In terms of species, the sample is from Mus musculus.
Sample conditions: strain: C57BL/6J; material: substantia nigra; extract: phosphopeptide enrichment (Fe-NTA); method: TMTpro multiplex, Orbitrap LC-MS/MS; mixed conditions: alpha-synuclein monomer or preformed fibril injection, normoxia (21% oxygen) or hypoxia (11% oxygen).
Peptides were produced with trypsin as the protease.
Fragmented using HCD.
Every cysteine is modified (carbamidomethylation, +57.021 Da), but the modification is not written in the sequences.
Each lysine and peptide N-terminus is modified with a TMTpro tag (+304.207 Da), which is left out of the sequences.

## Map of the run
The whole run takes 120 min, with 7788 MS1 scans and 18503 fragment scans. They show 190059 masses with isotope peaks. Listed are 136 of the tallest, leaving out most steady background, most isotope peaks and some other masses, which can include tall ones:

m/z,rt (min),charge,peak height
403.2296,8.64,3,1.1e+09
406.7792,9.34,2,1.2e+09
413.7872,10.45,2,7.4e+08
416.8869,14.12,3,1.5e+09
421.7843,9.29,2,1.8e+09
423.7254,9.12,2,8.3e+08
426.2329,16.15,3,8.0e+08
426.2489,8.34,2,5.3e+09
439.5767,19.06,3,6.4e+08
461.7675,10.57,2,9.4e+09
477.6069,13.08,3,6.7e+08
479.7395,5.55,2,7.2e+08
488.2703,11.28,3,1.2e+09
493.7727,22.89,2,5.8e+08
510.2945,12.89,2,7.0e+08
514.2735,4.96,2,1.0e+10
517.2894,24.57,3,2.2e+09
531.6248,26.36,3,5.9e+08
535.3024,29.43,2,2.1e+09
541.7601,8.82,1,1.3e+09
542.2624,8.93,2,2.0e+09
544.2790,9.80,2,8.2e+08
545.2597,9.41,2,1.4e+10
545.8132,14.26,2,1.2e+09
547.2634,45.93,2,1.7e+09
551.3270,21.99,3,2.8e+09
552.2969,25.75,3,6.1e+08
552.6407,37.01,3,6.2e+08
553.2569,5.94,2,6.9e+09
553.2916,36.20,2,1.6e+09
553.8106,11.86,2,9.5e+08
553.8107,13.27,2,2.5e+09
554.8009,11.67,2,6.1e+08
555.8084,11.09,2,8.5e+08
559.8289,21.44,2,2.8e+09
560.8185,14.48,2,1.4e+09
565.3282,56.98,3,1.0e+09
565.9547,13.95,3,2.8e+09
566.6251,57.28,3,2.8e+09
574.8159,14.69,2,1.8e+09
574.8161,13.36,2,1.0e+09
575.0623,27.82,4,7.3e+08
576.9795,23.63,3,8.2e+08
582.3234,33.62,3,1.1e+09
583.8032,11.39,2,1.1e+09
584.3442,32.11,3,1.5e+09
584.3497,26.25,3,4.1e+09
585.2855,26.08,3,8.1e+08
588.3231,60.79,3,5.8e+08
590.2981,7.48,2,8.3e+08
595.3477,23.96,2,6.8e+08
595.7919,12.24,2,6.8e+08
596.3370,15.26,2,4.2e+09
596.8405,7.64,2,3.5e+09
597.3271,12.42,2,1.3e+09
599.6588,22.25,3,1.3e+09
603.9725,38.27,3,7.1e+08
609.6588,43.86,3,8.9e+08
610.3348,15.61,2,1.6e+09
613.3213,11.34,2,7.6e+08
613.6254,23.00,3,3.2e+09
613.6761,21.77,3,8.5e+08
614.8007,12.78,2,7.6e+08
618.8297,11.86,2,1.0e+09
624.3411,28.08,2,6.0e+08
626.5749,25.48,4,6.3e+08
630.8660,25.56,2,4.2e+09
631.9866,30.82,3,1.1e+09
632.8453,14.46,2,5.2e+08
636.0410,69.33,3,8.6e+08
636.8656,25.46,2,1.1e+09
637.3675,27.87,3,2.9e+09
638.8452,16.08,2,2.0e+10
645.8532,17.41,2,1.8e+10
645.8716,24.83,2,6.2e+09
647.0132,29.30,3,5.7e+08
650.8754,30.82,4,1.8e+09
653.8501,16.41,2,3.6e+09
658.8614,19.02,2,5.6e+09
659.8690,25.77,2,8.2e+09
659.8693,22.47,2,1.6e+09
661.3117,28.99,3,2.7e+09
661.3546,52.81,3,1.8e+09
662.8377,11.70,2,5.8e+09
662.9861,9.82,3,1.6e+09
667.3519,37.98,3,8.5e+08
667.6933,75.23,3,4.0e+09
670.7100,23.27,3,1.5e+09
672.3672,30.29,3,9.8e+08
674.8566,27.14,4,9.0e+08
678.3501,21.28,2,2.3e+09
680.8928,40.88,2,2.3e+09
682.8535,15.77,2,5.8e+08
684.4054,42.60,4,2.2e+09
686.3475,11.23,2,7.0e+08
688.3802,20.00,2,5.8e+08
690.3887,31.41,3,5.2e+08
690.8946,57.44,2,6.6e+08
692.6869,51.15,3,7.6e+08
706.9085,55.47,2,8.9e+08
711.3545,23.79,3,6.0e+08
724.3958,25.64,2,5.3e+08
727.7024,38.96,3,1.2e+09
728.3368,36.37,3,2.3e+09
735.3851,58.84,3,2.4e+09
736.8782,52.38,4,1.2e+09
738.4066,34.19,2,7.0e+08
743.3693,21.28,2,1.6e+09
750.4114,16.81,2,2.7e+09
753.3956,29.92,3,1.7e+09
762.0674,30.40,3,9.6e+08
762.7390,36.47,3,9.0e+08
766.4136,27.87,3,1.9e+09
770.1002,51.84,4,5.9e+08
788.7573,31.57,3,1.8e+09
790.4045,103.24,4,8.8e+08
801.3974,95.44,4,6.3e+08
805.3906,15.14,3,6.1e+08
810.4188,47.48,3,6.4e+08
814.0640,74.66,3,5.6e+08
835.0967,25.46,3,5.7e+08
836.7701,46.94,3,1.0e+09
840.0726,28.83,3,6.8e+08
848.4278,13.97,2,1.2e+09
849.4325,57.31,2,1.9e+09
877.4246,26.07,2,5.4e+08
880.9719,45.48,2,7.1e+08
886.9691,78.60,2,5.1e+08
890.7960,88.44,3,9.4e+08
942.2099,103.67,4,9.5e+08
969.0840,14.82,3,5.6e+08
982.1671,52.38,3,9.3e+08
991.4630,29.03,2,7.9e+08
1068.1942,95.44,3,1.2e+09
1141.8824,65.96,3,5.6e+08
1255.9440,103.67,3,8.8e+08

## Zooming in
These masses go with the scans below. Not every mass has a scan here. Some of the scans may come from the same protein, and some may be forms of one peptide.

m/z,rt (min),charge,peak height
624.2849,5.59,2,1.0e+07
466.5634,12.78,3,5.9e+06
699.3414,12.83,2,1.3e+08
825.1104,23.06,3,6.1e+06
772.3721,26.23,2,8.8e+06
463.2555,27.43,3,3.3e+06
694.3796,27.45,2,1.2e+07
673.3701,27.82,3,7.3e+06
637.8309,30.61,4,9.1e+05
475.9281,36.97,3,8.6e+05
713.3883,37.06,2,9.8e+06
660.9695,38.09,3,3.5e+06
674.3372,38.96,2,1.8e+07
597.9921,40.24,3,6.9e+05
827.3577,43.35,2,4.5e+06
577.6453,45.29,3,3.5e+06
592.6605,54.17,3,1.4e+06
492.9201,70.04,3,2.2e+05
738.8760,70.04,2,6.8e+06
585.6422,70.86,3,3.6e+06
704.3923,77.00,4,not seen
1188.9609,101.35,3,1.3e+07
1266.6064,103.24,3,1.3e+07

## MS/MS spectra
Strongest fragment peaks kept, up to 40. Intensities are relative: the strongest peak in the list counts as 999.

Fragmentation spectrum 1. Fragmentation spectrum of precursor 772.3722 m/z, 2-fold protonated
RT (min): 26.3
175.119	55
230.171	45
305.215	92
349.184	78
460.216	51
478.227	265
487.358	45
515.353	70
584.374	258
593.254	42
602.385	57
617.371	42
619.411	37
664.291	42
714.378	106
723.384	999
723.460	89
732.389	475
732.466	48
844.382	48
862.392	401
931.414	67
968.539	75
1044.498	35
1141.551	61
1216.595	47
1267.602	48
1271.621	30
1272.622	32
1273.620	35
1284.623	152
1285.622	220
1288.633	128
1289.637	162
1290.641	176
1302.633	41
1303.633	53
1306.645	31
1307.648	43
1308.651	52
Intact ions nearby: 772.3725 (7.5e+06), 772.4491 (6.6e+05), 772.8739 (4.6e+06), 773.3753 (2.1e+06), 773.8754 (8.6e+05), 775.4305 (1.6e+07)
What each peak is:
y1: 175.119
intact tag: 305.215
y3: 349.184
y4-H2O: 460.216
y4: 478.227
a2: 487.358
b2: 515.353
b3-H3PO4: 584.374
y5: 593.254
y6: 664.291
prec-H3PO4++: 723.384
y8-H2O: 844.382
y8: 862.392
y9-H3PO4: 931.414
b7-H3PO4: 968.539
y10-H3PO4: 1044.498
Top candidate: PLS[+79.9663]PTADESSR (near certain)
Source protein: Protein piccolo (Pclo, Q9QYX7)

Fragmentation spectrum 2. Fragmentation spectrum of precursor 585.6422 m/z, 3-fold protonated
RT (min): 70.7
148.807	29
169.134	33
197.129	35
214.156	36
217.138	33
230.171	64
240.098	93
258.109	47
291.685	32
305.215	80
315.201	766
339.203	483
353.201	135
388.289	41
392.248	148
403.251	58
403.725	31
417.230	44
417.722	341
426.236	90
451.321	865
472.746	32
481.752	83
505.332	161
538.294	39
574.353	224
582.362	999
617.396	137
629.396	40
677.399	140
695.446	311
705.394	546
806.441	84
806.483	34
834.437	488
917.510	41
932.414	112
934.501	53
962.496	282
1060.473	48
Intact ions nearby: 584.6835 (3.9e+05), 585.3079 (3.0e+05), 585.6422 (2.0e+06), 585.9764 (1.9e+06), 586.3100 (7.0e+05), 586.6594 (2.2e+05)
What each peak is:
int(EQ-H2O): 240.098
int(EQ): 258.109
y2++: 291.685
intact tag: 305.215
b1: 392.248
y1: 451.321
b2: 505.332
b3-H3PO4: 574.353
y2: 582.362
y3: 695.446
b4-H3PO4: 705.394
y4-NH3: 806.483
b5-H3PO4: 834.437
b5: 932.414
b6-H3PO4: 962.496
b6: 1060.473
Top candidate: SIS[+79.9663]MEQLMK (near certain)
Source protein: Protein piccolo (Pclo, Q9QYX7)

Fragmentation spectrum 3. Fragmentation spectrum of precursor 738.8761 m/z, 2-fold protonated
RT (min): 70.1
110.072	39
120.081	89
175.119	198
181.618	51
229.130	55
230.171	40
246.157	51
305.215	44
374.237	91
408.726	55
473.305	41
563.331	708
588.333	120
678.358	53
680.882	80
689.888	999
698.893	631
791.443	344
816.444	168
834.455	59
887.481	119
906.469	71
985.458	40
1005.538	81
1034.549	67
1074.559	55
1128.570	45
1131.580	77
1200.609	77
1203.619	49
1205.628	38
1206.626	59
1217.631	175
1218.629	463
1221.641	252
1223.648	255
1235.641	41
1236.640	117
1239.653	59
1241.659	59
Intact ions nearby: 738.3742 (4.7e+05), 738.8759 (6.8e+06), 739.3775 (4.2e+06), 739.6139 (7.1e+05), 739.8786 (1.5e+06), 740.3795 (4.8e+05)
What each peak is:
Imm-F: 120.081
y1: 175.119
y2-NH3: 229.130
y2: 246.157
intact tag: 305.215
b2-H3PO4: 473.305
y5: 563.331
b3-H3PO4: 588.333
y6: 678.358
prec-H3PO4++: 689.888
y7: 791.443
b5-H3PO4: 816.444
b6-H3PO4: 887.481
y8: 906.469
b6: 985.458
y9: 1005.538
b7-H3PO4: 1034.549
Top candidate: S[+79.9663]VDLDAFVAR (near certain)
Source protein: CD2-associated protein (Cd2ap, Q9JLQ0)

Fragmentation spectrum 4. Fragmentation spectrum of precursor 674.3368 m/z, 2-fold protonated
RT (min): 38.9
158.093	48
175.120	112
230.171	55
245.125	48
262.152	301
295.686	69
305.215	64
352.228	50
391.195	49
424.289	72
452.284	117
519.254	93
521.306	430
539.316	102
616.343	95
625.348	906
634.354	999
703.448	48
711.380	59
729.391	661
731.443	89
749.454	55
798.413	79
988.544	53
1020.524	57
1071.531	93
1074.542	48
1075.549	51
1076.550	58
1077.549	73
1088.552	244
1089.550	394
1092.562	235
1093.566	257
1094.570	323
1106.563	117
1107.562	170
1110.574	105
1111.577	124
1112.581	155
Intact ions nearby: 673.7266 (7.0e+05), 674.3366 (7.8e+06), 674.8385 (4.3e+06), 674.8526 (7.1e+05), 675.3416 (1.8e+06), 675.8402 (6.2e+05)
What each peak is:
y1-NH3: 158.093
y1: 175.120
y2-NH3: 245.125
y2: 262.152
intact tag: 305.215
y3: 391.195
a1: 424.289
b1: 452.284
y4: 519.254
b2-H3PO4: 521.306
prec-H3PO4++: 625.348
y6-H2O: 711.380
y6: 729.391
b4-H3PO4: 731.443
y7-H3PO4: 798.413
b6-H3PO4: 988.544
Top candidate: FS[+79.9663]PIQESR (near certain)
Source protein: Protein piccolo (Pclo, Q9QYX7)

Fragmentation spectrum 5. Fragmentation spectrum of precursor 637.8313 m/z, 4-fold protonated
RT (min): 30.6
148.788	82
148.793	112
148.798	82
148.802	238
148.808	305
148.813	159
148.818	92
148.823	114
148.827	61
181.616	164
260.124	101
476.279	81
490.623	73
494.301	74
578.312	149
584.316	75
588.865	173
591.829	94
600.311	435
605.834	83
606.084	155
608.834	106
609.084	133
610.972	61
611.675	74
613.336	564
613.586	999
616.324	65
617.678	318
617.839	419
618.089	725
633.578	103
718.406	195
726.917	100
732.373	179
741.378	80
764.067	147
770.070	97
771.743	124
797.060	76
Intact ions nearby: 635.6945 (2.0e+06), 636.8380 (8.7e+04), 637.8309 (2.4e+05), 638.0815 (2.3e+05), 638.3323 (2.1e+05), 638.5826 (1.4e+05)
What each peak is:
y3: 260.124
b2: 476.279
b11+++: 490.623
b6++: 494.301
y6: 600.311
y18+++: 610.972
prec-H3PO4++++: 613.336
prec-H3PO4++++ isotope: 613.586
prec-NH3++++: 633.578
b4: 718.406
b11-NH3++: 726.917
y16-H3PO4++: 732.373
Top candidate: GNLELRPGATRPGASS[+79.9663]PSRPGS (likely); GNLELRPGATRPGAS[+79.9663]SPSRPGS (long shot)
Source protein: CDK5 regulatory subunit-associated protein 2 (Cdk5rap2, Q8K389)

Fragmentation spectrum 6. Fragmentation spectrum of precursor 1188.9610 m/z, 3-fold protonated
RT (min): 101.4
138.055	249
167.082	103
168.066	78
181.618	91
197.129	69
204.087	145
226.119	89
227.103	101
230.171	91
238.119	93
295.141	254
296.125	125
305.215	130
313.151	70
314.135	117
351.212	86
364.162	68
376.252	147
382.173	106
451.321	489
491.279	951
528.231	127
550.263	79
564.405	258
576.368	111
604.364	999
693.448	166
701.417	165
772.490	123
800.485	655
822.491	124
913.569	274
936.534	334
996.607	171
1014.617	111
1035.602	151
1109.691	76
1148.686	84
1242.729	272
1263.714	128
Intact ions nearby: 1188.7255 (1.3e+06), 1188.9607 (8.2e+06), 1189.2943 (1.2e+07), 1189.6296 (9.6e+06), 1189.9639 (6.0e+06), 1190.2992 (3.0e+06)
What each peak is:
int(PV): 197.129
int(PQ): 226.119
int(PE): 227.103
int(PQS-H2O): 295.141
int(SPE-H2O): 296.125
intact tag: 305.215
int(PQS): 313.151
int(SPE): 314.135
b1: 376.252
y1: 451.321
b2: 491.279
int(PESVD): 528.231
y2: 564.405
a3: 576.368
b3: 604.364
y3: 693.448
b4: 701.417
a5: 772.490
b5: 800.485
y4: 822.491
b6: 913.569
y5: 936.534
b7-H2O: 996.607
b7: 1014.617
y6: 1035.602
b8-H2O: 1109.691
y7: 1148.686
b9: 1242.729
y8: 1263.714
Top candidate: ADLPVITIDPAS[+79.9663]PQSPESVDLVNEELK (toss-up); ADLPVITIDPASPQS[+79.9663]PESVDLVNEELK (toss-up); ADLPVITIDPASPQSPES[+79.9663]VDLVNEELK (long shot)
Source protein: Sodium/hydrogen exchanger 1 (Slc9a1, Q61165)

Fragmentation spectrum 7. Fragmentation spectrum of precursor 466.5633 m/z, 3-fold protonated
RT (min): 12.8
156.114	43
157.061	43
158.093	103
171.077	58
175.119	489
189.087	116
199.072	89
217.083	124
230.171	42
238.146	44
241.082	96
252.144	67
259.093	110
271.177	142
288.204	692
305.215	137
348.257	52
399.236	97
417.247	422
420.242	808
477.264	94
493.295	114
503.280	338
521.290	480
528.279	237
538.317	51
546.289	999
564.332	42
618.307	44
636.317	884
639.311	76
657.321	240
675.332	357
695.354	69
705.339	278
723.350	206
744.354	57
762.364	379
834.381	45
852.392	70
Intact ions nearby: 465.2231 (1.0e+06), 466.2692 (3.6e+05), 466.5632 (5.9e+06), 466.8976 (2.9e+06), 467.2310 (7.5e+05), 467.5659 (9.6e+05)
What each peak is:
y1-NH3: 158.093
y1: 175.119
int(TD-CO): 189.087
int(TD-H2O): 199.072
int(TD): 217.083
int(EE-H2O): 241.082
int(EE): 259.093
y2-NH3: 271.177
y2: 288.204
intact tag: 305.215
y3-H2O: 399.236
y3: 417.247
b1: 420.242
a2: 493.295
b2-H2O: 503.280
b2: 521.290
y4-H2O: 528.279
y4: 546.289
b3-H2O: 618.307
b3: 636.317
y5-H2O: 657.321
y5: 675.332
a4: 695.354
b4-H2O: 705.339
b4: 723.350
y6-H2O: 744.354
y6: 762.364
b5-H2O: 834.381
b5: 852.392
Top candidate: DTDSEEEIR (near certain)
Source protein: Calmodulin-1 (Calm1, P0DP26) (or a close relative)

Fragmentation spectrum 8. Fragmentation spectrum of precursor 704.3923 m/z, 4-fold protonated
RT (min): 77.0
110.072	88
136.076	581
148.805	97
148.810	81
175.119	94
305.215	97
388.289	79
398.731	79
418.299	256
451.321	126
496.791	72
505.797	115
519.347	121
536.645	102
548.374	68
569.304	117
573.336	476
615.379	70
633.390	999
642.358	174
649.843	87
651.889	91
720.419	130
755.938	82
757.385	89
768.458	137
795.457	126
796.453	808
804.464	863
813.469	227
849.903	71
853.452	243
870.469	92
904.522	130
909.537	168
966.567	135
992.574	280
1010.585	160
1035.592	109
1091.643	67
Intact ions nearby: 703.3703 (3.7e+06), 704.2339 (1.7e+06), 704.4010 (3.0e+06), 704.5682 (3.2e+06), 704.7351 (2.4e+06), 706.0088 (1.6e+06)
What each peak is:
Imm-H: 110.072
Imm-Y: 136.076
y1: 175.119
intact tag: 305.215
b1: 418.299
b2: 519.347
y12+++: 569.304
y5: 573.336
b3-H2O: 615.379
b3: 633.390
y6-H3PO4: 642.358
y9-H3PO4++: 651.889
y10-H3PO4++: 720.419
y11-H3PO4++: 755.938
y7-H3PO4: 757.385
a4: 768.458
b4: 796.453
y12-H3PO4++: 804.464
y12++: 853.452
y8-H3PO4: 870.469
y14-H3PO4++: 904.522
b5: 909.537
int(PAHKLD): 966.567
b6-H2O: 992.574
b6: 1010.585
b7-H2O: 1091.643
Top candidate: ITNYLTVPAHKLDS[+79.9663]PTLSR (near certain)
Source protein: Sodium/hydrogen exchanger 1 (Slc9a1, Q61165)

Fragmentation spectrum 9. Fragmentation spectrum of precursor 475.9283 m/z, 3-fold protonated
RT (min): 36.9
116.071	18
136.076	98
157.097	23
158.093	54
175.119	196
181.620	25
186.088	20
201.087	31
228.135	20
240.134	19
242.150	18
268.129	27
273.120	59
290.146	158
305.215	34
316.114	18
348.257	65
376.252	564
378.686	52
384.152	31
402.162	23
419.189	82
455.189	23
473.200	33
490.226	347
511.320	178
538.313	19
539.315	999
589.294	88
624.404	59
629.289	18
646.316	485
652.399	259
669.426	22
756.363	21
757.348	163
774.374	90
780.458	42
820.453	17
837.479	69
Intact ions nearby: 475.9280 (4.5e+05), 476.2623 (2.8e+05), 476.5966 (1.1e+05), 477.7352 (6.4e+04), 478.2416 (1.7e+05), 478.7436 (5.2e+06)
What each peak is:
Imm-Y: 136.076
int(GV): 157.097
y1-NH3: 158.093
y1: 175.119
int(QG): 186.088
int(AE): 201.087
int(GVA): 228.135
int(LQ): 242.150
y2-NH3: 273.120
y2: 290.146
intact tag: 305.215
int(AED): 316.114
a1: 348.257
b1: 376.252
y7-H2O++: 378.686
y3-NH3: 402.162
y3: 419.189
y4-NH3: 473.200
y4: 490.226
a2: 511.320
b2: 539.315
y5: 589.294
a3: 624.404
y6-NH3: 629.289
y6: 646.316
b3: 652.399
y7-H2O: 756.363
y7-NH3: 757.348
y7: 774.374
b4: 780.458
b5-NH3: 820.453
b5: 837.479
Top candidate: AYLQGVAEDR (near certain)
Source protein: Protein piccolo (Pclo, Q9QYX7)

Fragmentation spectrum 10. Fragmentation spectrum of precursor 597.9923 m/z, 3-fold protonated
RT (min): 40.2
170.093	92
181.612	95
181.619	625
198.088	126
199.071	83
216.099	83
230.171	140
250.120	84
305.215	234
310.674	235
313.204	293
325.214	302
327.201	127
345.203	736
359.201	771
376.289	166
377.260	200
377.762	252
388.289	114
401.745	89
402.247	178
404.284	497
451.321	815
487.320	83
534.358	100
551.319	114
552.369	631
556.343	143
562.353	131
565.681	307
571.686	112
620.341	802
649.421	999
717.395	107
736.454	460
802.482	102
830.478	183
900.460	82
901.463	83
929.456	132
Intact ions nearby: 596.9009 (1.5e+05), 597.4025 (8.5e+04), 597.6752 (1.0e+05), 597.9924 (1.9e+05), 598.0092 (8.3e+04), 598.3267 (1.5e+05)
What each peak is:
int(QS-H2O): 198.088
int(QS): 216.099
intact tag: 305.215
y3++: 325.214
a1: 376.289
b1: 404.284
y1: 451.321
b2-CH4SO: 487.320
y2-H2O: 534.358
b2: 551.319
y2: 552.369
b3-H3PO4: 620.341
y3: 649.421
b4-H3PO4: 717.395
y4: 736.454
b5-H3PO4: 830.478
Top candidate: VM[+15.9949]S[+79.9663]PLQSPTK (near certain)
Source protein: Pleckstrin homology domain-containing family A member 7 (Plekha7, Q3UIL6)

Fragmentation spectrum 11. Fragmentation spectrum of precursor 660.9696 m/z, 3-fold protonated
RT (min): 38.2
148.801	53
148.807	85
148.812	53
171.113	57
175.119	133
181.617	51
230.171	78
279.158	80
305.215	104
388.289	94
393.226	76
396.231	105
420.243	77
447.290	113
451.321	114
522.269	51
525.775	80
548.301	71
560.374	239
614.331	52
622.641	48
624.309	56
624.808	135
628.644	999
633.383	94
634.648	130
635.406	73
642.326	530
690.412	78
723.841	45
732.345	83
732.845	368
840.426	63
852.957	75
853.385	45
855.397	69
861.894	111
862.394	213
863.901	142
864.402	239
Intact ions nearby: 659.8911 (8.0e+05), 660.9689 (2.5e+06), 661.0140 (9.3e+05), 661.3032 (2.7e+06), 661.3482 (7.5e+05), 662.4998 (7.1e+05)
What each peak is:
y1: 175.119
intact tag: 305.215
y3: 393.226
y6++: 396.231
b1: 420.243
y4: 522.269
y10-H3PO4++: 624.309
y12-H3PO4++: 732.345
Top candidate: DTDS[+79.9663]EEEIREAFR (likely); DT[+79.9663]DSEEEIREAFR (long shot)
Source protein: Calmodulin-1 (Calm1, P0DP26) (or a close relative)

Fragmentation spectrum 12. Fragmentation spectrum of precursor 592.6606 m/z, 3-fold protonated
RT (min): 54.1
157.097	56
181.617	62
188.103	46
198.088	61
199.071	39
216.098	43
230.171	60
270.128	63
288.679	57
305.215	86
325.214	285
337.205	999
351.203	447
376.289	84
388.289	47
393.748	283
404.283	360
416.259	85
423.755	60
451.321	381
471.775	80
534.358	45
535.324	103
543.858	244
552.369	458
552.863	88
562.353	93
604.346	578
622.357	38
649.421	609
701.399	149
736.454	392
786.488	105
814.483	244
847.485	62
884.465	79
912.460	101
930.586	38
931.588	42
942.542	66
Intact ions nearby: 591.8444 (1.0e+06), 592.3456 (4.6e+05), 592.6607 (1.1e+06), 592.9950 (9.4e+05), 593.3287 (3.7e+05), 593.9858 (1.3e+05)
Compared with scan 10, the neutral mass is about 16.00 Da lighter. The peaks in common include scan 10's b1, y1, y2, y3, y3++ and y4. Moved by the same mass: scan 10's b2 to 535.324.
What each peak is:
int(QS-CO): 188.103
int(QS-H2O): 198.088
int(QS): 216.098
intact tag: 305.215
y3++: 325.214
a1: 376.289
b1: 404.283
y5-H2O++: 423.755
y1: 451.321
y2-H2O: 534.358
b2: 535.324
y2: 552.369
b3-H3PO4: 604.346
y3: 649.421
b4-H3PO4: 701.399
y4: 736.454
b5-H3PO4: 814.483
y5-NH3: 847.485
a5: 884.465
b5: 912.460
b6-H3PO4: 942.542
Top candidate: VMS[+79.9663]PLQSPTK (near certain)
Source protein: Pleckstrin homology domain-containing family A member 7 (Plekha7, Q3UIL6)

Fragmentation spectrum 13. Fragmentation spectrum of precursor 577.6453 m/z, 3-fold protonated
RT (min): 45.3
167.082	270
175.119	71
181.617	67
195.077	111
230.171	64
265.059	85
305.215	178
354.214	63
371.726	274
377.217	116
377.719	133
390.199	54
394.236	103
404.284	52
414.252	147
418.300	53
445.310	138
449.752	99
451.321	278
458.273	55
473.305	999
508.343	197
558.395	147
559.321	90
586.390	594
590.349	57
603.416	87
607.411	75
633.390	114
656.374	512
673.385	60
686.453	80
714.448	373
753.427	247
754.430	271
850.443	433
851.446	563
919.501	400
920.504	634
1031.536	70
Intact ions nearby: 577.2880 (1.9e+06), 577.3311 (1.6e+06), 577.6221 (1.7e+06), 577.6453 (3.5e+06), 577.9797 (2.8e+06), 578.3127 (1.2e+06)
What each peak is:
y1: 175.119
int(PS[+79.9663]): 265.059
intact tag: 305.215
y3-NH3: 354.214
y7++: 377.217
a2: 445.310
y4: 458.273
b2: 473.305
a3: 558.395
y5: 559.321
b3: 586.390
y6: 656.374
a4: 686.453
b4: 714.448
y7: 753.427
y9-H3PO4: 919.501
Top candidate: PALQPS[+79.9663]PPTSPVR (near certain)
Source protein: Pleckstrin homology domain-containing family A member 7 (Plekha7, Q3UIL6)

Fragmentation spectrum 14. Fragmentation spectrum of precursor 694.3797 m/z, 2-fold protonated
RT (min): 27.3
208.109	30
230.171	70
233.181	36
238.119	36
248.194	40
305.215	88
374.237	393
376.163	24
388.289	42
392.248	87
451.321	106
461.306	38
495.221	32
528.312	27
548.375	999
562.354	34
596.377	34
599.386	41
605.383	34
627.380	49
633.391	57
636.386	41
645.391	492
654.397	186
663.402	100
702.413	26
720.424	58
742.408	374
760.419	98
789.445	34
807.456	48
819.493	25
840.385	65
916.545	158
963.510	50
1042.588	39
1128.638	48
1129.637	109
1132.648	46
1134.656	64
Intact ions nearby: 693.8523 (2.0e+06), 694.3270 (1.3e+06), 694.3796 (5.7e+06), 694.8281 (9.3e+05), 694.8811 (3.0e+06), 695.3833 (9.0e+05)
What each peak is:
intact tag: 305.215
y1: 451.321
b3-H3PO4: 528.312
y2: 548.375
b4-H3PO4: 627.380
prec-H3PO4++: 645.391
y3: 663.402
b5-H3PO4: 742.408
y5: 819.493
b5: 840.385
y6: 916.545
Top candidate: S[+79.9663]PGVDPK (near certain)
Source protein: Protein piccolo (Pclo, Q9QYX7)

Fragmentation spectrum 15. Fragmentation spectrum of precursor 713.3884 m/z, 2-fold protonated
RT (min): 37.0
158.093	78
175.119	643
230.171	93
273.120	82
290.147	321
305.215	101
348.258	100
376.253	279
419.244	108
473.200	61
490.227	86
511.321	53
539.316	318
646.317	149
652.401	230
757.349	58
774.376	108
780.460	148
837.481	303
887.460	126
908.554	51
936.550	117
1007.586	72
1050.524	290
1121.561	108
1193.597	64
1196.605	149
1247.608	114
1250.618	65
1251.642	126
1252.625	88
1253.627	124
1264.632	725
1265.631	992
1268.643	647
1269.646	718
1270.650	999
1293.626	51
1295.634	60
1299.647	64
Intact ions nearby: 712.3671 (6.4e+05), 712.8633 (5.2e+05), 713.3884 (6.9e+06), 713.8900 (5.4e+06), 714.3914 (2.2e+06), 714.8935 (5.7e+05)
The same neutral mass as scan 9, in a different charge state and at about the same time. Shared peaks include scan 9's b3, b4, b5, y1, y2, y4, y6 and y7.
What each peak is:
y1-NH3: 158.093
y1: 175.119
y2-NH3: 273.120
y2: 290.147
intact tag: 305.215
a1: 348.258
b1: 376.253
y4-NH3: 473.200
y4: 490.227
a2: 511.321
b2: 539.316
y6: 646.317
b3: 652.401
y7-NH3: 757.349
y7: 774.376
b4: 780.460
b5: 837.481
y8: 887.460
a6: 908.554
b6: 936.550
b7: 1007.586
y9: 1050.524
Top candidate: AYLQGVAEDR (near certain)
Source protein: Protein piccolo (Pclo, Q9QYX7)

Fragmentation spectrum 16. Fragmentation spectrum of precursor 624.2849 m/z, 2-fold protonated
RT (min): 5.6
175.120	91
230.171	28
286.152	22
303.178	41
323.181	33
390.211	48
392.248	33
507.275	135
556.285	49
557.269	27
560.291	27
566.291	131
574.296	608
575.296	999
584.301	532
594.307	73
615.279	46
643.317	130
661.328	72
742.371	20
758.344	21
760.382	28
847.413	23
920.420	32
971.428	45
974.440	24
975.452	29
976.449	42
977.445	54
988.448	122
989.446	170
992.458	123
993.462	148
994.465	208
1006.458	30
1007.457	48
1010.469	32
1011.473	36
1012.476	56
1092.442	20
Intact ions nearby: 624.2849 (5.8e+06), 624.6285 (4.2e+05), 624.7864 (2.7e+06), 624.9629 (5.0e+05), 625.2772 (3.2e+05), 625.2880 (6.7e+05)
What each peak is:
y1: 175.120
y2-NH3: 286.152
y2: 303.178
y3: 390.211
b1: 392.248
b2: 507.275
y5-H2O: 556.285
y5-NH3: 557.269
y5: 574.296
prec-H3PO4++: 575.296
prec-H2O++: 615.279
y6-H3PO4: 643.317
y7-H3PO4: 758.344
b5-H3PO4: 760.382
b6-H3PO4: 847.413
Top candidate: SDS[+79.9663]PSSQR (very likely); SDSPS[+79.9663]SQR (long shot)
Source protein: Sodium/hydrogen exchanger 1 (Slc9a1, Q61165) (or a close relative)

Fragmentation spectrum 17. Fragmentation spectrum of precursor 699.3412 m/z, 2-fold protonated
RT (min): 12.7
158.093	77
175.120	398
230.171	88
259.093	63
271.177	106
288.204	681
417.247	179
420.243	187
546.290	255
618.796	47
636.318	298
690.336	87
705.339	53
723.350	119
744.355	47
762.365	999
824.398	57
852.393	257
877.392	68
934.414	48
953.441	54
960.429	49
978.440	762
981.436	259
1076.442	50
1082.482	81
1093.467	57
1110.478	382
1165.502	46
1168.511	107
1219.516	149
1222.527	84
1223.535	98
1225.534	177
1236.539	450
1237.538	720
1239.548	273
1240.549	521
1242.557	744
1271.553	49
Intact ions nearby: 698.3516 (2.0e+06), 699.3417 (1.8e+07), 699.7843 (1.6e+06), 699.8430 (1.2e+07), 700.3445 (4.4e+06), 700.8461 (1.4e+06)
Same neutral mass as scan 7, at another charge and at about the same time. Recurring here: scan 7's b3, b4, b5, y1, y2, y3, y4 and y6.
What each peak is:
y1-NH3: 158.093
y1: 175.120
int(EE): 259.093
y2-NH3: 271.177
y2: 288.204
y3: 417.247
b1: 420.243
y4: 546.290
b3: 636.318
prec-H2O++: 690.336
b4-H2O: 705.339
b4: 723.350
y6-H2O: 744.355
y6: 762.365
a5: 824.398
b5: 852.393
y7: 877.392
a6: 953.441
y8-H2O: 960.429
y8: 978.440
b6: 981.436
a7: 1082.482
b7: 1110.478
Top candidate: DTDSEEEIR (near certain)
Source protein: Calmodulin-1 (Calm1, P0DP26) (or a close relative)

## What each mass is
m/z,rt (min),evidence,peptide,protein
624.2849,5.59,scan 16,SDS[+79.9663]PSSQR (site uncertain),Slc9a1 (or a close relative)
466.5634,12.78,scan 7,DTDSEEEIR,Calm1 (or a close relative)
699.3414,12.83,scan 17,DTDSEEEIR,Calm1 (or a close relative)
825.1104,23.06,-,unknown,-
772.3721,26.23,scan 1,PLS[+79.9663]PTADESSR,Pclo
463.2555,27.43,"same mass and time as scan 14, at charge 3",S[+79.9663]PGVDPK,Pclo
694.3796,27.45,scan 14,S[+79.9663]PGVDPK,Pclo
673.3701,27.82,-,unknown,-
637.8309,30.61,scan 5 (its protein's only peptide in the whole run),GNLELRPGATRPGASS[+79.9663]PSRPGS (site uncertain),Cdk5rap2 (rests on one peptide)
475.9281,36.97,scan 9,AYLQGVAEDR,Pclo
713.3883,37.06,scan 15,AYLQGVAEDR,Pclo
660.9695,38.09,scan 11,DTDS[+79.9663]EEEIREAFR (site uncertain),Calm1 (or a close relative)
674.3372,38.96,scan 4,FS[+79.9663]PIQESR,Pclo
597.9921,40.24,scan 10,VM[+15.9949]S[+79.9663]PLQSPTK,Plekha7
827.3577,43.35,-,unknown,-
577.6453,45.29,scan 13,PALQPS[+79.9663]PPTSPVR,Plekha7
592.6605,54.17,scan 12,VMS[+79.9663]PLQSPTK,Plekha7
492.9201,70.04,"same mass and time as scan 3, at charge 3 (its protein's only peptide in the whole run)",S[+79.9663]VDLDAFVAR,Cd2ap (rests on one peptide)
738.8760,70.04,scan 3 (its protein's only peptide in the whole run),S[+79.9663]VDLDAFVAR,Cd2ap (rests on one peptide)
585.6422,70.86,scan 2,SIS[+79.9663]MEQLMK,Pclo
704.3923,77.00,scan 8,ITNYLTVPAHKLDS[+79.9663]PTLSR,Slc9a1
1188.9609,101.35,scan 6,ADLPVITIDPAS[+79.9663]PQSPESVDLVNEELK (site uncertain),Slc9a1
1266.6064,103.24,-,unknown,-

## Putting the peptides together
- Scans 1, 2, 4, 9, 14 and 15: 5 peptides of Protein piccolo (Pclo, Q9QYX7). These scans cover residues 3614-3624, 3750-3759, 4131-4138, 4544-4550 and 4704-4712 of its 5068 residues.
- Scans 6, 8 and 16: 3 peptides of Sodium/hydrogen exchanger 1 (Slc9a1, Q61165). These scans cover residues 684-702, 716-742 and 788-795 of its 820 residues. 1 of the peptides could also come from a close relative.
- Scans 7, 11 and 17: 2 peptides of Calmodulin-1 (Calm1, P0DP26). These scans cover residues 79-91 of its 149 residues. Each could also come from a close relative.
- Scans 10, 12 and 13: 2 peptides of Pleckstrin homology domain-containing family A member 7 (Plekha7, Q3UIL6). These scans cover residues 859-871 and 898-907 of its 1118 residues.